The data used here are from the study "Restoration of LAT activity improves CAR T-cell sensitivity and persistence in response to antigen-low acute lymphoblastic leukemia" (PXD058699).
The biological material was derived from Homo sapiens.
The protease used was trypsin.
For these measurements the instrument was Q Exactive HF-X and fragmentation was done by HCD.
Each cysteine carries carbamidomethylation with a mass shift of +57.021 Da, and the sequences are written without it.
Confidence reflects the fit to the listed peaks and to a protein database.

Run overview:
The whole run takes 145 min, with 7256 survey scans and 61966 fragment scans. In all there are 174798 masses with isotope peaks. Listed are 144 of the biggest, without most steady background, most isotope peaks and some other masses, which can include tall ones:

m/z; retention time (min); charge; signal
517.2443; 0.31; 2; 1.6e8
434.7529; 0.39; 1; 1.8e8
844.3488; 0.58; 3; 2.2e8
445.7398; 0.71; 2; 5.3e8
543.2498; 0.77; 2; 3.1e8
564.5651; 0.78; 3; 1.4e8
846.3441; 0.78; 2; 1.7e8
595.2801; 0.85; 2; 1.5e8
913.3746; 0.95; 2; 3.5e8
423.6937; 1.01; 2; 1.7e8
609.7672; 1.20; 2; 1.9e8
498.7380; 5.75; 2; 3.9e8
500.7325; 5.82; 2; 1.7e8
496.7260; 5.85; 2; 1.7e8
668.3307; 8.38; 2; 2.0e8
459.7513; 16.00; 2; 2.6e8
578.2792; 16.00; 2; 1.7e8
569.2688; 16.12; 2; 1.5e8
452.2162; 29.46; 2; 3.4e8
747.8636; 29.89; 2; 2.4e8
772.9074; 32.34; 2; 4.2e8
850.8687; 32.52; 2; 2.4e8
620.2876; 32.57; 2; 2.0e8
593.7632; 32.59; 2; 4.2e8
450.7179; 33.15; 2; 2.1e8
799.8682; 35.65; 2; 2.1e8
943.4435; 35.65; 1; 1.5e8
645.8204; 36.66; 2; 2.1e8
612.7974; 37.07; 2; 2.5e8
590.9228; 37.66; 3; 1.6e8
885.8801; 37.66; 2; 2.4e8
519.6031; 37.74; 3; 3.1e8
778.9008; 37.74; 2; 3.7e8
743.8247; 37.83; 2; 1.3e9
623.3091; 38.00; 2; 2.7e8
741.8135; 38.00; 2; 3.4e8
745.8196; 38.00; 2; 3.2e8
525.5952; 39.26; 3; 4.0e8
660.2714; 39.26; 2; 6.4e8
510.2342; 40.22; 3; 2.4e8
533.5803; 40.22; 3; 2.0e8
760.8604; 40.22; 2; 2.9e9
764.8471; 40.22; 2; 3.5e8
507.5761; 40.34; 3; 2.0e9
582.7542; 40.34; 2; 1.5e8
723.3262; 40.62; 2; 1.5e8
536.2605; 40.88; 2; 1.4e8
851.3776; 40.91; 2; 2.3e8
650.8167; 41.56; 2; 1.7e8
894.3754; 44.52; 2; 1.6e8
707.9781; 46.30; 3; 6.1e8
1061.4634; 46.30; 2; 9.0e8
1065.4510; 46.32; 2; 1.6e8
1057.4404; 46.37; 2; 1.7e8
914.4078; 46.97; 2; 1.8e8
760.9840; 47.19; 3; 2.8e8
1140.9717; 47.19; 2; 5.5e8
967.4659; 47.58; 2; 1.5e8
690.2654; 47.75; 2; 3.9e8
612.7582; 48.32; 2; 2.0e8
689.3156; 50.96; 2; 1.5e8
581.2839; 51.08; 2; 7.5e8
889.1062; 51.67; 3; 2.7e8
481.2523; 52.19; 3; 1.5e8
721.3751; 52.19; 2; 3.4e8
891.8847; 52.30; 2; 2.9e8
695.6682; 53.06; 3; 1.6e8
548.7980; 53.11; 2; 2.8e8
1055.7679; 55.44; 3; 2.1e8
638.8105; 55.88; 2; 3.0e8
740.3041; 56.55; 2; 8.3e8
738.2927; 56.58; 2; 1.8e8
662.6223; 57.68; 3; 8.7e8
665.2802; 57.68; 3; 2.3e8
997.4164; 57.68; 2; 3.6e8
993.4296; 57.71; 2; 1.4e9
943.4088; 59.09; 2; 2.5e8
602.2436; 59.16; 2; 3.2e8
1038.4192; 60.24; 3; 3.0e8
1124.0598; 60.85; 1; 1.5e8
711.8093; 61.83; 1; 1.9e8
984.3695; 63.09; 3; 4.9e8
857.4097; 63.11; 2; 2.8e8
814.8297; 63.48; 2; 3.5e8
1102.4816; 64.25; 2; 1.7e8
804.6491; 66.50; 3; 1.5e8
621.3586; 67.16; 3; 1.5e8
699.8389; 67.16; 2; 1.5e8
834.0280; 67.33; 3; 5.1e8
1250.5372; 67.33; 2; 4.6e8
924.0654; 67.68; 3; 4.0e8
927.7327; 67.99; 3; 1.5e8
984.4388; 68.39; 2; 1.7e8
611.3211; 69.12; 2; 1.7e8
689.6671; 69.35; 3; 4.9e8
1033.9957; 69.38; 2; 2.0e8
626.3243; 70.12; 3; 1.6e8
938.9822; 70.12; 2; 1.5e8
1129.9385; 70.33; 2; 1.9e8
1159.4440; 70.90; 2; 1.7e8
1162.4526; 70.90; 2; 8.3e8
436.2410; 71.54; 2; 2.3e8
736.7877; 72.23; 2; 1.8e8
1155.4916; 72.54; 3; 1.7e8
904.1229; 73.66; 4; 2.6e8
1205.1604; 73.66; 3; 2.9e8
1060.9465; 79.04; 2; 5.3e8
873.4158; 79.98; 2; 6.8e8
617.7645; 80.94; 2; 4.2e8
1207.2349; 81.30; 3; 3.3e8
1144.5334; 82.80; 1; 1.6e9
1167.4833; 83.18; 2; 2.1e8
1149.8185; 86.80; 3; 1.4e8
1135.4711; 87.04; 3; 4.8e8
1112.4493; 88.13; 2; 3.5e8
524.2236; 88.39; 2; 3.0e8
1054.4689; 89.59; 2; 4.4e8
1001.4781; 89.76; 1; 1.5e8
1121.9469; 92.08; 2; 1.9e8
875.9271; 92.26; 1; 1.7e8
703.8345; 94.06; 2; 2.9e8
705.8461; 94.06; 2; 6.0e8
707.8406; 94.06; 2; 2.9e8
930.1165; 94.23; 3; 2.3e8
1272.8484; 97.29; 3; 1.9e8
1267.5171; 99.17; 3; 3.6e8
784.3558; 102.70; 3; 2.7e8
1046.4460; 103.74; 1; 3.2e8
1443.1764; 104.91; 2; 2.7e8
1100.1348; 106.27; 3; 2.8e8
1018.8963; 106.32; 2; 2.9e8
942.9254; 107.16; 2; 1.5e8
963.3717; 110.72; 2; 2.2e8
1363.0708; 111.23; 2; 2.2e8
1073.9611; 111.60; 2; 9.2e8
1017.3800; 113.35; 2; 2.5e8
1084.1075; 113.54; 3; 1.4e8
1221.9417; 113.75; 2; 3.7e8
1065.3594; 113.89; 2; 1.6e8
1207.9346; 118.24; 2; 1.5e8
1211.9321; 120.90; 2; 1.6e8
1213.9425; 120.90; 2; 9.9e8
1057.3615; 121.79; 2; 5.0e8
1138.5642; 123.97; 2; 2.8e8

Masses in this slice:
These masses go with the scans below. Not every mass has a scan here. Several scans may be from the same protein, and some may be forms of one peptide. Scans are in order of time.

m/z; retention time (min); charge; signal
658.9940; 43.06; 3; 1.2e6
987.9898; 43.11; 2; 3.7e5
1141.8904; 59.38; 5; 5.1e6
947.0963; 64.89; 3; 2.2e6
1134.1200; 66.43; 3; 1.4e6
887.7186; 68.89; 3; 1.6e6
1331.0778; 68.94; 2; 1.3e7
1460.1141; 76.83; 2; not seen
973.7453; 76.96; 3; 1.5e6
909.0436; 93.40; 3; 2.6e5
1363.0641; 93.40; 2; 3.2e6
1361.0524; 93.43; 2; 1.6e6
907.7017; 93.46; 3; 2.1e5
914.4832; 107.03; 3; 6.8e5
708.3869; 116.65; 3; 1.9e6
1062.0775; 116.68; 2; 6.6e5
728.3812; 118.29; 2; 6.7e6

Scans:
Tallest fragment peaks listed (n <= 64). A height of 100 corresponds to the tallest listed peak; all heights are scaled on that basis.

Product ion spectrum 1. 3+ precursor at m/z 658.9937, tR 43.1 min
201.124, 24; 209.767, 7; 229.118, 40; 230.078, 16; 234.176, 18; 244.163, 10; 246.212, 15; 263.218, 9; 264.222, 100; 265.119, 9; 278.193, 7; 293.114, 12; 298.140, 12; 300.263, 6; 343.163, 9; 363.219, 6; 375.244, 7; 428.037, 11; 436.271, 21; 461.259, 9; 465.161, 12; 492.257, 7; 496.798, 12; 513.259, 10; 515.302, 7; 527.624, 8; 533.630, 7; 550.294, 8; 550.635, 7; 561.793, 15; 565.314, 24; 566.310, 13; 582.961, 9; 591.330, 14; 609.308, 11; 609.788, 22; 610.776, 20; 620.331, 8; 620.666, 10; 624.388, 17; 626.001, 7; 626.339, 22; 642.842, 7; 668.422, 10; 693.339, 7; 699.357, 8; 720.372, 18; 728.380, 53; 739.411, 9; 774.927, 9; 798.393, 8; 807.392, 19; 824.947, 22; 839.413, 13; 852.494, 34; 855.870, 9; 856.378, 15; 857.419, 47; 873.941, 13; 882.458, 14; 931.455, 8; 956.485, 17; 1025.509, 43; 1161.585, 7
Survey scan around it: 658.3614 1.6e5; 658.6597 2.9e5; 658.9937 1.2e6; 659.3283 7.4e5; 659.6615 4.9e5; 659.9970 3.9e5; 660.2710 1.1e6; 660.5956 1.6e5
Assignment: LDTK[Label:2H(4)]EEK[Label:2H(4)]S[Phospho]VEYEGDLK[Label:2H(4)] - 99%
Protein: TP53-binding protein 1 (TP53BP1, Q12888)
Marked peaks:
201.124, 24 (a(2)); 209.767, 7 (?); 229.118, 40 (b(2)); 230.078, 16 (?); 234.176, 18 (internal-TK[Label:2H(4)]); 244.163, 10 (?); 246.212, 15 (y(2)-H2O); 263.218, 9 (?); 264.222, 100 (y(2)); 265.119, 9 (internal-EY-CO); 278.193, 7 (?); 293.114, 12 (internal-EY); 298.140, 12 (?); 300.263, 6 (?); 343.163, 9 (?); 363.219, 6 (internal-TK[Label:2H(4)]E); 375.244, 7 (?); 428.037, 11 (?); 436.271, 21 (y(4)); 461.259, 9 (b(8)-H3PO4^2+); 465.161, 12 (internal-YEGD); 492.257, 7 (internal-TK[Label:2H(4)]EE); 496.798, 12 (?); 513.259, 10 (y(9)-H3PO4^2+); 515.302, 7 (?); 527.624, 8 (?); 533.630, 7 (?); 550.294, 8 (?); 550.635, 7 (?); 561.793, 15 (?); 565.314, 24 (y(5)); 566.310, 13 (?); 582.961, 9 (y(14)^3+); 591.330, 14 (b(5)); 609.308, 11 (?); 609.788, 22 (?); 610.776, 20 (?); 620.331, 8 (?); 620.666, 10 (?); 624.388, 17 (?); 626.001, 7 (?); 626.339, 22 (prec-H3PO4^3+); 642.842, 7 (?); 668.422, 10 (?); 693.339, 7 (?); 699.357, 8 (?); 720.372, 18 (b(6)); 728.380, 53 (y(6)); 739.411, 9 (?); 774.927, 9 (?); 798.393, 8 (?); 807.392, 19 (b(14)-H3PO4^2+); 824.947, 22 (y(14)-H3PO4^2+); 839.413, 13 (y(7)-H2O); 852.494, 34 (b(7)); 855.870, 9 (?); 856.378, 15 (b(14)^2+); 857.419, 47 (y(7)); 873.941, 13 (y(14)^2+); 882.458, 14 (y(15)-H3PO4^2+); 931.455, 8 (y(15)^2+); 956.485, 17 (y(8)); 1025.509, 43 (y(9)-H3PO4); 1161.585, 7 (?)

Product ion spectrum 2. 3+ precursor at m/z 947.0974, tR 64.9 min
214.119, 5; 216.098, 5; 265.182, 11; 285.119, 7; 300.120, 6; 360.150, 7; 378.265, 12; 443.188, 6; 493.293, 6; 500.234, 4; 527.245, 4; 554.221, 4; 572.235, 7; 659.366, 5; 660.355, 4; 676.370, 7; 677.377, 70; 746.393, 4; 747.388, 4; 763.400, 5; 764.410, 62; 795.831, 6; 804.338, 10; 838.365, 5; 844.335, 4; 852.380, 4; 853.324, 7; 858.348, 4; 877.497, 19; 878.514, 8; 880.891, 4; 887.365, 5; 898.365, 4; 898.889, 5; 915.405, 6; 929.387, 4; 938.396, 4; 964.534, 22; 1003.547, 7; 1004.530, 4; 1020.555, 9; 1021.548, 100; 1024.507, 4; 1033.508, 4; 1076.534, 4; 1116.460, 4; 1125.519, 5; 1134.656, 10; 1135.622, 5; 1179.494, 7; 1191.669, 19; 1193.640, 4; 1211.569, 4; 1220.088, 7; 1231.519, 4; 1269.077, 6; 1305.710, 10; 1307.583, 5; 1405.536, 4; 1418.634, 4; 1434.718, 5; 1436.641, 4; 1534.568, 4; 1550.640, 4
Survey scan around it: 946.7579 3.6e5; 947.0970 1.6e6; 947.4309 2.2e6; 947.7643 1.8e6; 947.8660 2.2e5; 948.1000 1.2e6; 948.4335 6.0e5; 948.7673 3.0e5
Assignment: SSQGTESGK[Label:2H(4)]DS[Phospho]EQENGLGSLSPSDLNK[Label:2H(4)] - 55% or SSQGTES[Phospho]GK[Label:2H(4)]DSEQENGLGSLSPSDLNK[Label:2H(4)] - 40%
Same sequence; the site is what is uncertain.
Protein: Telomerase-binding protein EST1A (SMG6, Q86US8)
Marked peaks under the best match:
214.119, 5 (?); 216.098, 5 (internal-SQ); 265.182, 11 (y(2)); 285.119, 7 (b(3)-H2O); 300.120, 6 (internal-PSD); 360.150, 7 (b(4)); 378.265, 12 (y(3)); 443.188, 6 (b(5)-H2O); 493.293, 6 (y(4)); 500.234, 4 (?); 527.245, 4 (internal-PSDLN); 554.221, 4 (?); 572.235, 7 (b(6)-H2O); 659.366, 5 (y(6)-H2O); 660.355, 4 (y(6)-NH3); 676.370, 7 (?); 677.377, 70 (y(6)); 746.393, 4 (y(7)-H2O); 747.388, 4 (y(7)-NH3); 763.400, 5 (?); 764.410, 62 (y(7)); 795.831, 6 (?); 804.338, 10 (b(16)-H3PO4^2+); 838.365, 5 (?); 844.335, 4 (b(16)-H2O^2+); 852.380, 4 (?); 853.324, 7 (b(16)^2+); 858.348, 4 (?); 877.497, 19 (y(8)); 878.514, 8 (?); 880.891, 4 (?); 887.365, 5 (?); 898.365, 4 (?); 898.889, 5 (?); 915.405, 6 (?); 929.387, 4 (b(18)-H2O^2+); 938.396, 4 (b(18)^2+); 964.534, 22 (y(9)); 1003.547, 7 (y(10)-H2O); 1004.530, 4 (y(10)-NH3); 1020.555, 9 (?); 1021.548, 100 (y(10)); 1024.507, 4 (?); 1033.508, 4 (?); 1076.534, 4 (y(21)-H3PO4^2+); 1116.460, 4 (?); 1125.519, 5 (y(21)^2+); 1134.656, 10 (?); 1135.622, 5 (?); 1179.494, 7 (b(12)-H3PO4); 1191.669, 19 (y(12)); 1193.640, 4 (?); 1211.569, 4 (?); 1220.088, 7 (y(24)-H3PO4^2+); 1231.519, 4 (b(24)^2+); 1269.077, 6 (y(24)^2+); 1305.710, 10 (y(13)); 1307.583, 5 (b(13)-H3PO4); 1405.536, 4 (b(13)); 1418.634, 4 (?); 1434.718, 5 (y(14)); 1436.641, 4 (?); 1534.568, 4 (b(14)); 1550.640, 4 (b(15)-H3PO4)

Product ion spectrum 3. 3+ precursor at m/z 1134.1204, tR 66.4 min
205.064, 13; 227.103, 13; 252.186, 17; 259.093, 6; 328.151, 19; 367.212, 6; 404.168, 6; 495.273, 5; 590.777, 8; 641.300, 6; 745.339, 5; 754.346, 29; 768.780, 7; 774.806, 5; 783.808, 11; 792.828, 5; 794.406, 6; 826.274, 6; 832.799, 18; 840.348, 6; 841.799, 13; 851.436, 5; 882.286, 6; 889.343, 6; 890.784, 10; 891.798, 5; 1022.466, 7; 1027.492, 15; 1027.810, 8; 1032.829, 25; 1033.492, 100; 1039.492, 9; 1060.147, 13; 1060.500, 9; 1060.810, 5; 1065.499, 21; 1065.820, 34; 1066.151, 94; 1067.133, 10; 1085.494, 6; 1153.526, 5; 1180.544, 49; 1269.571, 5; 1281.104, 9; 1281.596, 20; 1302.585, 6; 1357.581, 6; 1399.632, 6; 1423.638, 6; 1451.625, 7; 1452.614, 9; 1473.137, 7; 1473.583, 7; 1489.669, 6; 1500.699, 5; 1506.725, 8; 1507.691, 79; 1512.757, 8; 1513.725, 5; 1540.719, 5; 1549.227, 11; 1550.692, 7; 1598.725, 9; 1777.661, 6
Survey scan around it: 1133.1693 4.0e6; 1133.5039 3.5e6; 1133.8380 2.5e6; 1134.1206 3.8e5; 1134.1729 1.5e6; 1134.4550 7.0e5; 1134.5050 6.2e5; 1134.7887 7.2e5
Assignment: EHHPEEGS[Phospho]SGS[Phospho]EVEEIPETPCESQGEELK[Label:2H(4)] - 30% or EHHPEEGSS[Phospho]GS[Phospho]EVEEIPETPCESQGEELK[Label:2H(4)] - 30% or EHHPEEGS[Phospho]S[Phospho]GSEVEEIPETPCESQGEELK[Label:2H(4)] - 30%
Same sequence; the site is what is uncertain.
Protein: TP53-binding protein 1 (TP53BP1, Q12888)
Marked peaks under the best match:
205.064, 13 (?); 227.103, 13 (?); 252.186, 17 (?); 259.093, 6 (?); 328.151, 19 (internal-PET); 367.212, 6 (?); 404.168, 6 (b(3)); 495.273, 5 (?); 590.777, 8 (y(10)^2+); 641.300, 6 (y(11)^2+); 745.339, 5 (y(13)-H2O^2+); 754.346, 29 (y(13)^2+); 768.780, 7 (?); 774.806, 5 (?); 783.808, 11 (?); 792.828, 5 (?); 794.406, 6 (?); 826.274, 6 (b(14)^2+); 832.799, 18 (?); 840.348, 6 (?); 841.799, 13 (b(15)-H3PO4^2+); 851.436, 5 (?); 882.286, 6 (?); 889.343, 6 (?); 890.784, 10 (b(15)^2+); 891.798, 5 (?); 1022.466, 7 (?); 1027.492, 15 (?); 1027.810, 8 (?); 1032.829, 25 (?); 1033.492, 100 (?); 1039.492, 9 (?); 1060.147, 13 (?); 1060.500, 9 (?); 1060.810, 5 (?); 1065.499, 21 (?); 1065.820, 34 (?); 1066.151, 94 (?); 1067.133, 10 (?); 1085.494, 6 (?); 1153.526, 5 (?); 1180.544, 49 (y(10)); 1269.571, 5 (?); 1281.104, 9 (?); 1281.596, 20 (y(11)); 1302.585, 6 (?); 1357.581, 6 (?); 1399.632, 6 (?); 1423.638, 6 (?); 1451.625, 7 (?); 1452.614, 9 (?); 1473.137, 7 (?); 1473.583, 7 (?); 1489.669, 6 (y(13)-H2O); 1500.699, 5 (?); 1506.725, 8 (?); 1507.691, 79 (y(13)); 1512.757, 8 (?); 1513.725, 5 (?); 1540.719, 5 (?); 1549.227, 11 (?); 1550.692, 7 (?); 1598.725, 9 (?); 1777.661, 6 (?)

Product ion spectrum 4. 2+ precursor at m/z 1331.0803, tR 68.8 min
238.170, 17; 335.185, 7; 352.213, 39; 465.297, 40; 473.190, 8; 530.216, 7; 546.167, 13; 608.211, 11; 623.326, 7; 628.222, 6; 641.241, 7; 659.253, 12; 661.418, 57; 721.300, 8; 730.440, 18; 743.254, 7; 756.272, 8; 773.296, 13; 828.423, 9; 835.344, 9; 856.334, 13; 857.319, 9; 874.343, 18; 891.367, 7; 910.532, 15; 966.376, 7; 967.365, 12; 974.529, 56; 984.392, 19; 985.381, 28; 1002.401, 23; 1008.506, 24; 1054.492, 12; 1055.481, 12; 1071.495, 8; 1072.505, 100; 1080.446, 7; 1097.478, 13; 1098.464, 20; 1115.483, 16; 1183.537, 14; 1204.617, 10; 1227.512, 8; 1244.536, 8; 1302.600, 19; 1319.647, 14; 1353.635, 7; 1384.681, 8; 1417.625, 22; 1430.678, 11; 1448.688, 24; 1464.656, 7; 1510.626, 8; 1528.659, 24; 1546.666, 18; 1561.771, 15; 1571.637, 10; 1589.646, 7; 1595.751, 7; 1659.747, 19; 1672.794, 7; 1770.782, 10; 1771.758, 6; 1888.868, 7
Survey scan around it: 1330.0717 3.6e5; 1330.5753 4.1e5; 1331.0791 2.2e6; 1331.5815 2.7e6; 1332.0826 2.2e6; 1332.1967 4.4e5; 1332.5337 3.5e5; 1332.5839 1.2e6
Assignment: IDEDGENTQIEDTEPM[Oxidation]S[Phospho]PVLNSK[Label:2H(4)] - 99%
Protein: TP53-binding protein 1 (TP53BP1, Q12888)
Marked peaks:
238.170, 17 (y(2)); 335.185, 7 (y(3)-NH3); 352.213, 39 (y(3)); 465.297, 40 (y(4)); 473.190, 8 (b(4)); 530.216, 7 (b(5)); 546.167, 13 (?); 608.211, 11 (?); 623.326, 7 (?); 628.222, 6 (?); 641.241, 7 (b(6)-H2O); 659.253, 12 (b(6)); 661.418, 57 (y(6)); 721.300, 8 (internal-PM[Oxidation]S[Phospho]PVL); 730.440, 18 (y(7)-H3PO4); 743.254, 7 (?); 756.272, 8 (b(7)-NH3); 773.296, 13 (b(7)); 828.423, 9 (y(7)); 835.344, 9 (?); 856.334, 13 (b(8)-H2O); 857.319, 9 (b(8)-NH3); 874.343, 18 (b(8)); 891.367, 7 (?); 910.532, 15 (?); 966.376, 7 (?); 967.365, 12 (?); 974.529, 56 (y(9)-H3PO4); 984.392, 19 (b(9)-H2O); 985.381, 28 (b(9)-NH3); 1002.401, 23 (b(9)); 1008.506, 24 (y(9)-CH4SO); 1054.492, 12 (y(9)-H2O); 1055.481, 12 (y(9)-NH3); 1071.495, 8 (?); 1072.505, 100 (y(9)); 1080.446, 7 (?); 1097.478, 13 (b(10)-H2O); 1098.464, 20 (b(10)-NH3); 1115.483, 16 (b(10)); 1183.537, 14 (y(10)-H2O); 1204.617, 10 (y(11)-H3PO4); 1227.512, 8 (b(11)-NH3); 1244.536, 8 (b(11)); 1302.600, 19 (y(11)); 1319.647, 14 (y(12)-H3PO4); 1353.635, 7 (?); 1384.681, 8 (?); 1417.625, 22 (y(12)); 1430.678, 11 (?); 1448.688, 24 (y(13)-H3PO4); 1464.656, 7 (?); 1510.626, 8 (?); 1528.659, 24 (y(13)-H2O); 1546.666, 18 (y(13)); 1561.771, 15 (y(14)-H3PO4); 1571.637, 10 (b(14)-H2O); 1589.646, 7 (b(14)); 1595.751, 7 (y(14)-CH4SO); 1659.747, 19 (y(14)); 1672.794, 7 (?); 1770.782, 10 (y(15)-NH3); 1771.758, 6 (?); 1888.868, 7 (y(16))

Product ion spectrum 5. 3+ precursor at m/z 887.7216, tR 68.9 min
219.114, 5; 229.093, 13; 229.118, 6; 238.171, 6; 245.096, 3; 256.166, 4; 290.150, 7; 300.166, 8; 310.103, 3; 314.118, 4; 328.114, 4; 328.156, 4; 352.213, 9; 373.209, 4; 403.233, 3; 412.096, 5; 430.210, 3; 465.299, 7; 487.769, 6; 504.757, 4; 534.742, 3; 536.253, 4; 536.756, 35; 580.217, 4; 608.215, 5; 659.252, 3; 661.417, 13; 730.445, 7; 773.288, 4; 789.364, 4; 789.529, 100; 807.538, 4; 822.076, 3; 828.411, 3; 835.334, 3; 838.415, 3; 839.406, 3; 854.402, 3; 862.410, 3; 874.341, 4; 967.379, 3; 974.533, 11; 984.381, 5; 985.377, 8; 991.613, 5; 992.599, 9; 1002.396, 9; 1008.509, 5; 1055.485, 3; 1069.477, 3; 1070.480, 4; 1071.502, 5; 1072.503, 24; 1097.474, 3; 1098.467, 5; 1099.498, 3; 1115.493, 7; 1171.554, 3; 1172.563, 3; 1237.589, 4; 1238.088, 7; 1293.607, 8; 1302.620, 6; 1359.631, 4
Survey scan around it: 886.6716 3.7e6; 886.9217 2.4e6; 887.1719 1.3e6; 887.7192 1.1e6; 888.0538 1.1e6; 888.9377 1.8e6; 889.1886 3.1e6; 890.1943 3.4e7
Same neutral mass as scan 4, in a different charge state and at about the same time. Recurring here: that scan's b(9), b(10), y(2), y(3), y(4), y(6), y(7) and y(9).
Assignment: IDEDGENTQIEDTEPM[Oxidation]S[Phospho]PVLNSK[Label:2H(4)] - 99%
Protein: TP53-binding protein 1 (TP53BP1, Q12888)
Marked peaks:
219.114, 5 (?); 229.093, 13 (?); 229.118, 6 (b(2)); 238.171, 6 (y(2)); 245.096, 3 (?); 256.166, 4 (?); 290.150, 7 (?); 300.166, 8 (?); 310.103, 3 (?); 314.118, 4 (?); 328.114, 4 (?); 328.156, 4 (?); 352.213, 9 (y(3)); 373.209, 4 (?); 403.233, 3 (?); 412.096, 5 (internal-PM[Oxidation]S[Phospho]); 430.210, 3 (?); 465.299, 7 (y(4)); 487.769, 6 (y(9)-H3PO4^2+); 504.757, 4 (y(9)-CH4SO^2+); 534.742, 3 (?); 536.253, 4 (?); 536.756, 35 (y(9)^2+); 580.217, 4 (?); 608.215, 5 (internal-PM[Oxidation]S[Phospho]PV); 659.252, 3 (b(6)); 661.417, 13 (y(6)); 730.445, 7 (y(7)-H3PO4); 773.288, 4 (b(7)); 789.364, 4 (?); 789.529, 100 (?); 807.538, 4 (?); 822.076, 3 (?); 828.411, 3 (y(7)); 835.334, 3 (?); 838.415, 3 (?); 839.406, 3 (?); 854.402, 3 (?); 862.410, 3 (?); 874.341, 4 (b(8)); 967.379, 3 (?); 974.533, 11 (y(9)-H3PO4); 984.381, 5 (b(9)-H2O); 985.377, 8 (b(9)-NH3); 991.613, 5 (?); 992.599, 9 (?); 1002.396, 9 (b(9)); 1008.509, 5 (y(9)-CH4SO); 1055.485, 3 (y(9)-NH3); 1069.477, 3 (?); 1070.480, 4 (?); 1071.502, 5 (?); 1072.503, 24 (y(9)); 1097.474, 3 (b(10)-H2O); 1098.467, 5 (b(10)-NH3); 1099.498, 3 (?); 1115.493, 7 (b(10)); 1171.554, 3 (?); 1172.563, 3 (?); 1237.589, 4 (?); 1238.088, 7 (?); 1293.607, 8 (?); 1302.620, 6 (?); 1359.631, 4 (?)

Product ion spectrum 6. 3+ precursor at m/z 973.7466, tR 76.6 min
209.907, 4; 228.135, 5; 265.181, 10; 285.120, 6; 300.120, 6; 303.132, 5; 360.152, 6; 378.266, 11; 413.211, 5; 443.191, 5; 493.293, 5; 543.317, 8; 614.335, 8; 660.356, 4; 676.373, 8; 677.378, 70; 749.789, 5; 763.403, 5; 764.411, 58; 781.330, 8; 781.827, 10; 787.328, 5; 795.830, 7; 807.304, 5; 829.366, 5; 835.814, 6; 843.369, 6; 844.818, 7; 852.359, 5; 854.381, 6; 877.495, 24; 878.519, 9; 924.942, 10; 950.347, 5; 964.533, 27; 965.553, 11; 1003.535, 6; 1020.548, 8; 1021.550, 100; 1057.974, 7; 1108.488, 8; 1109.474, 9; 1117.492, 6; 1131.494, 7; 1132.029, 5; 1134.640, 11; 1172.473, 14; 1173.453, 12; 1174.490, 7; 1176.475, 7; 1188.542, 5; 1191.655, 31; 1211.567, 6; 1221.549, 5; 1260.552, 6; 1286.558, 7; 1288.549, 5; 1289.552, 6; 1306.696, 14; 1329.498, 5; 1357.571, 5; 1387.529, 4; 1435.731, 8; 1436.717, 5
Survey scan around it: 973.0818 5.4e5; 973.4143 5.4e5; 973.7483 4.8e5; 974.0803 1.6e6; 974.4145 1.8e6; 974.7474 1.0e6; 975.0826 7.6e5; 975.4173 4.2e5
Assignment: SSQGTES[Phospho]GK[Label:2H(4)]DS[Phospho]EQENGLGSLSPSDLNK[Label:2H(4)] - 60% or SSQGT[Phospho]ESGK[Label:2H(4)]DS[Phospho]EQENGLGSLSPSDLNK[Label:2H(4)] - 20% or SSQGT[Phospho]ES[Phospho]GK[Label:2H(4)]DSEQENGLGSLSPSDLNK[Label:2H(4)] - 15%
Same sequence; the site is what is uncertain.
Protein: Telomerase-binding protein EST1A (SMG6, Q86US8)
Marked peaks under the best match:
209.907, 4 (?); 228.135, 5 (internal-LN); 265.181, 10 (y(2)); 285.120, 6 (b(3)-H2O); 300.120, 6 (internal-PSD); 303.132, 5 (b(3)); 360.152, 6 (b(4)); 378.266, 11 (y(3)); 413.211, 5 (?); 443.191, 5 (b(5)-H2O); 493.293, 5 (y(4)); 543.317, 8 (?); 614.335, 8 (?); 660.356, 4 (y(6)-NH3); 676.373, 8 (?); 677.378, 70 (y(6)); 749.789, 5 (?); 763.403, 5 (?); 764.411, 58 (y(7)); 781.330, 8 (?); 781.827, 10 (?); 787.328, 5 (?); 795.830, 7 (?); 807.304, 5 (?); 829.366, 5 (?); 835.814, 6 (?); 843.369, 6 (?); 844.818, 7 (?); 852.359, 5 (?); 854.381, 6 (?); 877.495, 24 (y(8)); 878.519, 9 (?); 924.942, 10 (?); 950.347, 5 (?); 964.533, 27 (y(9)); 965.553, 11 (?); 1003.535, 6 (y(10)-H2O); 1020.548, 8 (?); 1021.550, 100 (y(10)); 1057.974, 7 (?); 1108.488, 8 (?); 1109.474, 9 (?); 1117.492, 6 (?); 1131.494, 7 (?); 1132.029, 5 (?); 1134.640, 11 (y(11)); 1172.473, 14 (?); 1173.453, 12 (?); 1174.490, 7 (?); 1176.475, 7 (?); 1188.542, 5 (?); 1191.655, 31 (y(12)); 1211.567, 6 (?); 1221.549, 5 (?); 1260.552, 6 (?); 1286.558, 7 (?); 1288.549, 5 (?); 1289.552, 6 (?); 1306.696, 14 (?); 1329.498, 5 (?); 1357.571, 5 (?); 1387.529, 4 (b(13)-H3PO4); 1435.731, 8 (?); 1436.717, 5 (?)

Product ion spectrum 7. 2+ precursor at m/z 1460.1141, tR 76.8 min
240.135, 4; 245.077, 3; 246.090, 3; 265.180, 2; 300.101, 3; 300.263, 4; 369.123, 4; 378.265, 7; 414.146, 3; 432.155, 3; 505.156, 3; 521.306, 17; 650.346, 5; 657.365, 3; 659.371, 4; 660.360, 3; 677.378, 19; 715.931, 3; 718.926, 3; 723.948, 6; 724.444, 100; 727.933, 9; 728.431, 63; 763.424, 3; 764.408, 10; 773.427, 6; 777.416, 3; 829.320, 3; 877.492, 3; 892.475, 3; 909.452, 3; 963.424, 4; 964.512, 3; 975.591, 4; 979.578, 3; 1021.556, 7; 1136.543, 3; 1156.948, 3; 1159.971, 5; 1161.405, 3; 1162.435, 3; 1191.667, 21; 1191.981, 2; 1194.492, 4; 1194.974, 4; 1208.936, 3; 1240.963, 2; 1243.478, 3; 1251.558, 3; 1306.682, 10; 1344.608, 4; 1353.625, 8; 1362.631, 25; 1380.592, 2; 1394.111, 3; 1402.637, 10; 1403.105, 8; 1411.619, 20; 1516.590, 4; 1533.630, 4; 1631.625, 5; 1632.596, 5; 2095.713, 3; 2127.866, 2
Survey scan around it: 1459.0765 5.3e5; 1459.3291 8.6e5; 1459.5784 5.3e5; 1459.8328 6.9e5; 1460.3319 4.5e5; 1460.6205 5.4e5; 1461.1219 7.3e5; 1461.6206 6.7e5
Assignment: S[Phospho]SQGTESGK[Label:2H(4)]DS[Phospho]EQENGLGSLSPSDLNK[Label:2H(4)] - 75% or SS[Phospho]QGTESGK[Label:2H(4)]DS[Phospho]EQENGLGSLSPSDLNK[Label:2H(4)] - 5%
Same sequence; the site is what is uncertain.
Protein: Telomerase-binding protein EST1A (SMG6, Q86US8), if the peptide is right
Marked peaks under the best match:
240.135, 4 (?); 245.077, 3 (?); 246.090, 3 (?); 265.180, 2 (y(2)); 300.101, 3 (?); 300.263, 4 (?); 369.123, 4 (?); 378.265, 7 (y(3)); 414.146, 3 (?); 432.155, 3 (?); 505.156, 3 (?); 521.306, 17 (?); 650.346, 5 (?); 657.365, 3 (?); 659.371, 4 (y(6)-H2O); 660.360, 3 (y(6)-NH3); 677.378, 19 (y(6)); 715.931, 3 (?); 718.926, 3 (?); 723.948, 6 (?); 724.444, 100 (?); 727.933, 9 (?); 728.431, 63 (?); 763.424, 3 (?); 764.408, 10 (y(7)); 773.427, 6 (?); 777.416, 3 (?); 829.320, 3 (?); 877.492, 3 (y(8)); 892.475, 3 (?); 909.452, 3 (?); 963.424, 4 (b(10)-H3PO4); 964.512, 3 (y(9)); 975.591, 4 (?); 979.578, 3 (?); 1021.556, 7 (y(10)); 1136.543, 3 (?); 1156.948, 3 (?); 1159.971, 5 (?); 1161.405, 3 (?); 1162.435, 3 (?); 1191.667, 21 (y(12)); 1191.981, 2 (?); 1194.492, 4 (?); 1194.974, 4 (?); 1208.936, 3 (?); 1240.963, 2 (?); 1243.478, 3 (?); 1251.558, 3 (?); 1306.682, 10 (?); 1344.608, 4 (?); 1353.625, 8 (?); 1362.631, 25 (?); 1380.592, 2 (?); 1394.111, 3 (?); 1402.637, 10 (?); 1403.105, 8 (?); 1411.619, 20 (?); 1516.590, 4 (b(14)-H3PO4); 1533.630, 4 (?); 1631.625, 5 (?); 1632.596, 5 (?); 2095.713, 3 (?); 2127.866, 2 (?)

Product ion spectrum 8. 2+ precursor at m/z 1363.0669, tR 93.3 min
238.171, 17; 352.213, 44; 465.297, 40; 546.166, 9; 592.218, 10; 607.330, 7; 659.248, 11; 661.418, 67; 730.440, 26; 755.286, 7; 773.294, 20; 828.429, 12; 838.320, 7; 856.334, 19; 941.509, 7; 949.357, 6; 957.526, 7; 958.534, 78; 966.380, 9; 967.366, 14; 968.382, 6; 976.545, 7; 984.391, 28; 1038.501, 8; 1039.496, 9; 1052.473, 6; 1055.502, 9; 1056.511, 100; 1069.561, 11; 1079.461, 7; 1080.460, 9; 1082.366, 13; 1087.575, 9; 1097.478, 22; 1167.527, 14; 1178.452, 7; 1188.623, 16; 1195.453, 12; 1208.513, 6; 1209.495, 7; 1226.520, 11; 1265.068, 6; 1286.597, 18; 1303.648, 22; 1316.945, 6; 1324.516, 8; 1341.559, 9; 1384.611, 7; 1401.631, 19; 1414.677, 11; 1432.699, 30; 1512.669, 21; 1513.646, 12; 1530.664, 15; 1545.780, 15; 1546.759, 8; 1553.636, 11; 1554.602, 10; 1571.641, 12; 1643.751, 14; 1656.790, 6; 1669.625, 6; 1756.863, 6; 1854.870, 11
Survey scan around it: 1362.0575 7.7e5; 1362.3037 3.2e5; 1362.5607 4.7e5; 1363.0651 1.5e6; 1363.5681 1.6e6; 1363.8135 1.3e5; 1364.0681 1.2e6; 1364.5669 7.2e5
Relative to scan 4, this peptide measures about 63.97 Da heavier. Recurring here: scan 4's b(6), b(7), y(2), y(3), y(4), y(6) and y(7).
Assignment: IDEDGENT[Phospho]QIEDTEPMS[Phospho]PVLNSK[Label:2H(4)] - 99%
Protein: TP53-binding protein 1 (TP53BP1, Q12888)
Marked peaks:
238.171, 17 (y(2)); 352.213, 44 (y(3)); 465.297, 40 (y(4)); 546.166, 9 (?); 592.218, 10 (internal-PMS[Phospho]PV); 607.330, 7 (?); 659.248, 11 (b(6)); 661.418, 67 (y(6)); 730.440, 26 (y(7)-H3PO4); 755.286, 7 (b(7)-H2O); 773.294, 20 (b(7)); 828.429, 12 (y(7)); 838.320, 7 (?); 856.334, 19 (b(8)-H3PO4); 941.509, 7 (?); 949.357, 6 (?); 957.526, 7 (?); 958.534, 78 (y(9)-H3PO4); 966.380, 9 (?); 967.366, 14 (?); 968.382, 6 (?); 976.545, 7 (?); 984.391, 28 (b(9)-H3PO4); 1038.501, 8 (y(9)-H2O); 1039.496, 9 (y(9)-NH3); 1052.473, 6 (?); 1055.502, 9 (?); 1056.511, 100 (y(9)); 1069.561, 11 (?); 1079.461, 7 (?); 1080.460, 9 (?); 1082.366, 13 (b(9)); 1087.575, 9 (y(10)-H3PO4); 1097.478, 22 (b(10)-H3PO4); 1167.527, 14 (y(10)-H2O); 1178.452, 7 (?); 1188.623, 16 (y(11)-H3PO4); 1195.453, 12 (b(10)); 1208.513, 6 (?); 1209.495, 7 (?); 1226.520, 11 (b(11)-H3PO4); 1265.068, 6 (?); 1286.597, 18 (y(11)); 1303.648, 22 (y(12)-H3PO4); 1316.945, 6 (?); 1324.516, 8 (?); 1341.559, 9 (b(12)-H3PO4); 1384.611, 7 (y(12)-NH3); 1401.631, 19 (y(12)); 1414.677, 11 (?); 1432.699, 30 (y(13)-H3PO4); 1512.669, 21 (y(13)-H2O); 1513.646, 12 (y(13)-NH3); 1530.664, 15 (y(13)); 1545.780, 15 (y(14)-H3PO4); 1546.759, 8 (?); 1553.636, 11 (?); 1554.602, 10 (?); 1571.641, 12 (b(14)-H3PO4); 1643.751, 14 (y(14)); 1656.790, 6 (?); 1669.625, 6 (b(14)); 1756.863, 6 (?); 1854.870, 11 (y(16)-H3PO4)

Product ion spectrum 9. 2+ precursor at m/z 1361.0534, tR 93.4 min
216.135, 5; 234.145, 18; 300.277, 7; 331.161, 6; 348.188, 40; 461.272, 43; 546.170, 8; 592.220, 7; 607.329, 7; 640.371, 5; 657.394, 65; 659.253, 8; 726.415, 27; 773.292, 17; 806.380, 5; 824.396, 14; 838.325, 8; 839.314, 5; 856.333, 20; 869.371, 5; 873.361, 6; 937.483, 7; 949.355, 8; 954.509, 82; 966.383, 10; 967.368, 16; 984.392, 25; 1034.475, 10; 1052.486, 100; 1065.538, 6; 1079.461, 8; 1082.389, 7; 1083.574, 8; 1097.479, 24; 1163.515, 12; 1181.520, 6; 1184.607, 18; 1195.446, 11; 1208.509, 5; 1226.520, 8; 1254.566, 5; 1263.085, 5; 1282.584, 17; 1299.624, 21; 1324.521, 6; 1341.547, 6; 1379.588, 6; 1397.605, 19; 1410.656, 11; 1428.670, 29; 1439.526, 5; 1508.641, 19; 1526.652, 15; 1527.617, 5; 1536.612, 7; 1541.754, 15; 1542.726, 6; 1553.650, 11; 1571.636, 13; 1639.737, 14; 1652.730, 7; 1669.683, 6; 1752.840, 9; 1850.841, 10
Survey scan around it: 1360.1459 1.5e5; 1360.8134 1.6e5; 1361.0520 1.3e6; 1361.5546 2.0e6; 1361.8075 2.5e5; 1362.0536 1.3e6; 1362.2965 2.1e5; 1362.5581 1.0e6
Against scan 8, the neutral mass is about 4.03 Da lighter. Shared peaks include scan 8's b(6), b(7), b(9) and b(10). Moved by the same mass: that scan's y(2) to 234.145, y(3) to 348.188, y(4) to 461.272, y(6) to 657.394, y(7) to 824.396.
Assignment: IDEDGENT[Phospho]QIEDTEPMS[Phospho]PVLNSK - 99%
Protein: TP53-binding protein 1 (TP53BP1, Q12888)
Marked peaks:
216.135, 5 (y(2)-H2O); 234.145, 18 (y(2)); 300.277, 7 (?); 331.161, 6 (y(3)-NH3); 348.188, 40 (y(3)); 461.272, 43 (y(4)); 546.170, 8 (?); 592.220, 7 (internal-PMS[Phospho]PV); 607.329, 7 (?); 640.371, 5 (y(6)-NH3); 657.394, 65 (y(6)); 659.253, 8 (b(6)); 726.415, 27 (y(7)-H3PO4); 773.292, 17 (b(7)); 806.380, 5 (y(7)-H2O); 824.396, 14 (y(7)); 838.325, 8 (?); 839.314, 5 (?); 856.333, 20 (b(8)-H3PO4); 869.371, 5 (?); 873.361, 6 (?); 937.483, 7 (?); 949.355, 8 (?); 954.509, 82 (y(9)-H3PO4); 966.383, 10 (y(16)-NH3^2+); 967.368, 16 (?); 984.392, 25 (b(9)-H3PO4); 1034.475, 10 (y(9)-H2O); 1052.486, 100 (y(9)); 1065.538, 6 (?); 1079.461, 8 (?); 1082.389, 7 (b(9)); 1083.574, 8 (?); 1097.479, 24 (b(10)-H3PO4); 1163.515, 12 (y(10)-H2O); 1181.520, 6 (y(10)); 1184.607, 18 (y(11)-H3PO4); 1195.446, 11 (b(10)); 1208.509, 5 (?); 1226.520, 8 (b(11)-H3PO4); 1254.566, 5 (?); 1263.085, 5 (?); 1282.584, 17 (y(11)); 1299.624, 21 (y(12)-H3PO4); 1324.521, 6 (b(11)); 1341.547, 6 (b(12)-H3PO4); 1379.588, 6 (y(12)-H2O); 1397.605, 19 (y(12)); 1410.656, 11 (?); 1428.670, 29 (y(13)-H3PO4); 1439.526, 5 (b(12)); 1508.641, 19 (y(13)-H2O); 1526.652, 15 (y(13)); 1527.617, 5 (?); 1536.612, 7 (?); 1541.754, 15 (y(14)-H3PO4); 1542.726, 6 (?); 1553.650, 11 (?); 1571.636, 13 (b(14)-H3PO4); 1639.737, 14 (y(14)); 1652.730, 7 (?); 1669.683, 6 (?); 1752.840, 9 (?); 1850.841, 10 (y(16)-H3PO4)

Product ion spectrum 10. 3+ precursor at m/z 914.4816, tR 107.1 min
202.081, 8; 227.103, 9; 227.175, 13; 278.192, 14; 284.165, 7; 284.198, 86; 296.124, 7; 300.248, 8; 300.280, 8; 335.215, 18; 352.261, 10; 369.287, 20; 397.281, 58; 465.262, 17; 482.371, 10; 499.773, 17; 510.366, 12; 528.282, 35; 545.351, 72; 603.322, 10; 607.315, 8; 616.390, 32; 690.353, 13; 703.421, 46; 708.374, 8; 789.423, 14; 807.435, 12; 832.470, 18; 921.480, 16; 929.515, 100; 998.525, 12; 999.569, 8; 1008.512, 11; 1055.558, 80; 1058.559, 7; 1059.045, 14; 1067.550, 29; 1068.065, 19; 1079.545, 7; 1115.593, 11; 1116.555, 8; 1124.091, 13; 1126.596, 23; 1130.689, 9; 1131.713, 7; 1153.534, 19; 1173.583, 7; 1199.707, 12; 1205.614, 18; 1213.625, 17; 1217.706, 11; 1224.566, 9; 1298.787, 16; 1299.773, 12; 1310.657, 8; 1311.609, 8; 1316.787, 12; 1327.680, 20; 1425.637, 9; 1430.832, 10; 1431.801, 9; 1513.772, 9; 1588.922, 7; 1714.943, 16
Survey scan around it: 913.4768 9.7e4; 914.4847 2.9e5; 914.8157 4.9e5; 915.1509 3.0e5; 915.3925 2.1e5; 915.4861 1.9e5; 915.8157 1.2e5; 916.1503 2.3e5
Assignment: GILILPAHTTLSVNSAGS[Phospho]PESAPLGPR[Label:13C(6)] - 99%
Protein: Telomerase-binding protein EST1A (SMG6, Q86US8)
Marked peaks:
202.081, 8 (internal-NS); 227.103, 9 (internal-PE); 227.175, 13 (internal-IL); 278.192, 14 (y(2)); 284.165, 7 (?); 284.198, 86 (b(3)); 296.124, 7 (?); 300.248, 8 (?); 300.280, 8 (?); 335.215, 18 (y(3)); 352.261, 10 (?); 369.287, 20 (a(4)); 397.281, 58 (b(4)); 465.262, 17 (y(9)^2+); 482.371, 10 (a(5)); 499.773, 17 (y(10)-H3PO4^2+); 510.366, 12 (b(5)); 528.282, 35 (y(11)-H3PO4^2+); 545.351, 72 (y(5)); 603.322, 10 (?); 607.315, 8 (y(13)-H3PO4^2+); 616.390, 32 (y(6)); 690.353, 13 (?); 703.421, 46 (y(7)); 708.374, 8 (?); 789.423, 14 (?); 807.435, 12 (?); 832.470, 18 (y(8)); 921.480, 16 (?); 929.515, 100 (y(9)); 998.525, 12 (y(10)-H3PO4); 999.569, 8 (?); 1008.512, 11 (?); 1055.558, 80 (y(11)-H3PO4); 1058.559, 7 (?); 1059.045, 14 (?); 1067.550, 29 (y(22)-H3PO4^2+); 1068.065, 19 (?); 1079.545, 7 (?); 1115.593, 11 (?); 1116.555, 8 (y(22)^2+); 1124.091, 13 (y(23)-H3PO4^2+); 1126.596, 23 (y(12)-H3PO4); 1130.689, 9 (b(11)); 1131.713, 7 (?); 1153.534, 19 (y(11)); 1173.583, 7 (?); 1199.707, 12 (b(12)-H2O); 1205.614, 18 (?); 1213.625, 17 (y(13)-H3PO4); 1217.706, 11 (?); 1224.566, 9 (y(12)); 1298.787, 16 (b(13)-H2O); 1299.773, 12 (?); 1310.657, 8 (?); 1311.609, 8 (y(13)); 1316.787, 12 (b(13)); 1327.680, 20 (y(14)-H3PO4); 1425.637, 9 (y(14)); 1430.832, 10 (b(14)); 1431.801, 9 (?); 1513.772, 9 (y(16)-H3PO4); 1588.922, 7 (b(16)); 1714.943, 16 (b(18)-H3PO4)

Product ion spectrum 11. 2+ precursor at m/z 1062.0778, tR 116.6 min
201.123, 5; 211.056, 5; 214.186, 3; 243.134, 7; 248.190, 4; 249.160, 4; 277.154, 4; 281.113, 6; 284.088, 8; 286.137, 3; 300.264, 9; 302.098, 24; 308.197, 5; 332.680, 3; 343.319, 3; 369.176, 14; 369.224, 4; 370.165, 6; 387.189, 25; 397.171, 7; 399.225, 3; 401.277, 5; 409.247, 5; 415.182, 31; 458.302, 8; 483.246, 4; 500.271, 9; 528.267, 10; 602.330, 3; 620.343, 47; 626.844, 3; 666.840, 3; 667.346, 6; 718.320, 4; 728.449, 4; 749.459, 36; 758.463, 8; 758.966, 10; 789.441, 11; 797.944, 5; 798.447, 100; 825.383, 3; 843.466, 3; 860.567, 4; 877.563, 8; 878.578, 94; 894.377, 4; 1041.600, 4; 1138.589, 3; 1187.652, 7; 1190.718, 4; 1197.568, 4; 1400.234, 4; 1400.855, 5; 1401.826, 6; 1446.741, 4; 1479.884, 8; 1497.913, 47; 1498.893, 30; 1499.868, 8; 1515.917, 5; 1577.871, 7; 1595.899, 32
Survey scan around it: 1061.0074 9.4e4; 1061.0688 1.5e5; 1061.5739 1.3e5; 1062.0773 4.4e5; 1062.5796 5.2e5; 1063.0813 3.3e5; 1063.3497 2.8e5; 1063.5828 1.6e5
Assignment: EGDIIPPLTGAT[Phospho]PPLIGHLK[Label:2H(4)] - 90%
Protein: TP53-binding protein 1 (TP53BP1, Q12888)
Marked peaks:
201.123, 5 (?); 211.056, 5 (?); 214.186, 3 (?); 243.134, 7 (?); 248.190, 4 (?); 249.160, 4 (?); 277.154, 4 (?); 281.113, 6 (?); 284.088, 8 (b(3)-H2O); 286.137, 3 (internal-GDI); 300.264, 9 (?); 302.098, 24 (b(3)); 308.197, 5 (internal-IPP); 332.680, 3 (?); 343.319, 3 (?); 369.176, 14 (?); 369.224, 4 (?); 370.165, 6 (?); 387.189, 25 (a(4)); 397.171, 7 (b(4)-H2O); 399.225, 3 (internal-GDII); 401.277, 5 (y(3)); 409.247, 5 (internal-PPLT); 415.182, 31 (b(4)); 458.302, 8 (y(4)); 483.246, 4 (?); 500.271, 9 (a(5)); 528.267, 10 (b(5)); 602.330, 3 (?); 620.343, 47 (?); 626.844, 3 (?); 666.840, 3 (?); 667.346, 6 (?); 718.320, 4 (?); 728.449, 4 (?); 749.459, 36 (y(15)-H3PO4^2+); 758.463, 8 (?); 758.966, 10 (?); 789.441, 11 (y(15)-H2O^2+); 797.944, 5 (?); 798.447, 100 (y(15)^2+); 825.383, 3 (?); 843.466, 3 (?); 860.567, 4 (?); 877.563, 8 (?); 878.578, 94 (y(8)); 894.377, 4 (?); 1041.600, 4 (?); 1138.589, 3 (?); 1187.652, 7 (y(11)); 1190.718, 4 (y(12)-H3PO4); 1197.568, 4 (?); 1400.234, 4 (?); 1400.855, 5 (y(14)-H3PO4); 1401.826, 6 (?); 1446.741, 4 (?); 1479.884, 8 (?); 1497.913, 47 (y(15)-H3PO4); 1498.893, 30 (?); 1499.868, 8 (?); 1515.917, 5 (?); 1577.871, 7 (y(15)-H2O); 1595.899, 32 (y(15))

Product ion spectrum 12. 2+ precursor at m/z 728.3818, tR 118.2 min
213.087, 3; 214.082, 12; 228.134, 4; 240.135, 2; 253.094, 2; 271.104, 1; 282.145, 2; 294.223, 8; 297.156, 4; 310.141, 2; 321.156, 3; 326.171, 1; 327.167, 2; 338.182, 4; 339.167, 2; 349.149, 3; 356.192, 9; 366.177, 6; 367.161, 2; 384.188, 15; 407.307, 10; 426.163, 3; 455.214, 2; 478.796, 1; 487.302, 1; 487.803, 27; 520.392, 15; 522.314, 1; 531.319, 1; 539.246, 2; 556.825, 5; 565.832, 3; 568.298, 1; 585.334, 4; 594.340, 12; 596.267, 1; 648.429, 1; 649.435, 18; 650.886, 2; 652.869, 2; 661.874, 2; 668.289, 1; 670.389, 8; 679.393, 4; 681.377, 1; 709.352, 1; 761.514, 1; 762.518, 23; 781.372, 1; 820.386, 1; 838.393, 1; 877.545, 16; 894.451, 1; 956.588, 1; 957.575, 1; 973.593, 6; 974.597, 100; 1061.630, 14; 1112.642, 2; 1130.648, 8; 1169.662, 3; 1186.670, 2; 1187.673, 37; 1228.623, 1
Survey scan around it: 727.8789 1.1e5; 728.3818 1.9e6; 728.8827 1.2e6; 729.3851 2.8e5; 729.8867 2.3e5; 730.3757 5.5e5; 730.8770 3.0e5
Assignment: GLGS[Phospho]SPDLELLLR[Label:13C(6)] - 95%
Protein: Solute carrier family 35 member C2 (SLC35C2, Q9NQQ7)
Marked peaks:
213.087, 3 (internal-PD); 214.082, 12 (?); 228.134, 4 (b(3)); 240.135, 2 (?); 253.094, 2 (?); 271.104, 1 (?); 282.145, 2 (?); 294.223, 8 (y(2)); 297.156, 4 (b(4)-H3PO4); 310.141, 2 (?); 321.156, 3 (?); 326.171, 1 (internal-PDL); 327.167, 2 (?); 338.182, 4 (?); 339.167, 2 (?); 349.149, 3 (?); 356.192, 9 (?); 366.177, 6 (?); 367.161, 2 (?); 384.188, 15 (b(5)-H3PO4); 407.307, 10 (y(3)); 426.163, 3 (?); 455.214, 2 (internal-PDLE); 478.796, 1 (y(8)-H2O^2+); 487.302, 1 (?); 487.803, 27 (y(8)^2+); 520.392, 15 (y(4)); 522.314, 1 (y(9)-H2O^2+); 531.319, 1 (y(9)^2+); 539.246, 2 (?); 556.825, 5 (?); 565.832, 3 (y(10)-H3PO4^2+); 568.298, 1 (internal-PDLEL); 585.334, 4 (?); 594.340, 12 (y(11)-H3PO4^2+); 596.267, 1 (b(7)-H3PO4); 648.429, 1 (?); 649.435, 18 (y(5)); 650.886, 2 (y(12)-H3PO4^2+); 652.869, 2 (?); 661.874, 2 (?); 668.289, 1 (?); 670.389, 8 (?); 679.393, 4 (prec-H3PO4^2+); 681.377, 1 (internal-PDLELL); 709.352, 1 (b(8)-H3PO4); 761.514, 1 (?); 762.518, 23 (y(6)); 781.372, 1 (?); 820.386, 1 (?); 838.393, 1 (b(9)-H3PO4); 877.545, 16 (y(7)); 894.451, 1 (?); 956.588, 1 (y(8)-H2O); 957.575, 1 (y(8)-NH3); 973.593, 6 (?); 974.597, 100 (y(8)); 1061.630, 14 (y(9)); 1112.642, 2 (?); 1130.648, 8 (y(10)-H3PO4); 1169.662, 3 (?); 1186.670, 2 (?); 1187.673, 37 (y(11)-H3PO4); 1228.623, 1 (y(10))

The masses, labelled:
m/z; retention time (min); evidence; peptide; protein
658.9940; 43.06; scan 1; LDTK[Label:2H(4)]EEK[Label:2H(4)]S[Phospho]VEYEGDLK[Label:2H(4)]; TP53BP1
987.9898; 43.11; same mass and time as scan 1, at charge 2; LDTK[Label:2H(4)]EEK[Label:2H(4)]S[Phospho]VEYEGDLK[Label:2H(4)]; TP53BP1
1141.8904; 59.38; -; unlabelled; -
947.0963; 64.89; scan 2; SSQGTESGK[Label:2H(4)]DS[Phospho]EQENGLGSLSPSDLNK[Label:2H(4)] (site uncertain); SMG6
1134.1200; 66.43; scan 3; EHHPEEGS[Phospho]SGS[Phospho]EVEEIPETPCESQGEELK[Label:2H(4)] (site uncertain); TP53BP1
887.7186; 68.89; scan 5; IDEDGENTQIEDTEPM[Oxidation]S[Phospho]PVLNSK[Label:2H(4)]; TP53BP1
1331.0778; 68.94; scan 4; IDEDGENTQIEDTEPM[Oxidation]S[Phospho]PVLNSK[Label:2H(4)]; TP53BP1
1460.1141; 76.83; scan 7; S[Phospho]SQGTESGK[Label:2H(4)]DS[Phospho]EQENGLGSLSPSDLNK[Label:2H(4)] (uncertain); SMG6, if the peptide is right
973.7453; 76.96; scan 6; SSQGTES[Phospho]GK[Label:2H(4)]DS[Phospho]EQENGLGSLSPSDLNK[Label:2H(4)] (site uncertain); SMG6
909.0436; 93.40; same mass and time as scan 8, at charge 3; IDEDGENT[Phospho]QIEDTEPMS[Phospho]PVLNSK[Label:2H(4)]; TP53BP1
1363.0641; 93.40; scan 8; IDEDGENT[Phospho]QIEDTEPMS[Phospho]PVLNSK[Label:2H(4)]; TP53BP1
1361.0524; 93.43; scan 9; IDEDGENT[Phospho]QIEDTEPMS[Phospho]PVLNSK; TP53BP1
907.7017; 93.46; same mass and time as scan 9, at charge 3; IDEDGENT[Phospho]QIEDTEPMS[Phospho]PVLNSK; TP53BP1
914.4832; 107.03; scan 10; GILILPAHTTLSVNSAGS[Phospho]PESAPLGPR[Label:13C(6)]; SMG6
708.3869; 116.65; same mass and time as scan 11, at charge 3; EGDIIPPLTGAT[Phospho]PPLIGHLK[Label:2H(4)]; TP53BP1
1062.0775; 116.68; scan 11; EGDIIPPLTGAT[Phospho]PPLIGHLK[Label:2H(4)]; TP53BP1
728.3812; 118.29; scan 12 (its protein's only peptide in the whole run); GLGS[Phospho]SPDLELLLR[Label:13C(6)]; SLC35C2 (rests on one peptide)

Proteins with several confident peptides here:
- Scans 1, 3, 4, 5, 8, 9 and 11: 4 peptides of TP53-binding protein 1 (TP53BP1, Q12888). These scans cover residues 536-558, 652-680, 802-817 and 911-930 of its 1972 residues.
- Scans 2, 6 and 10: 2 peptides of Telomerase-binding protein EST1A (SMG6, Q86US8). These scans cover residues 407-433 and 864-890 of its 1419 residues. Scan 7 may belong here too.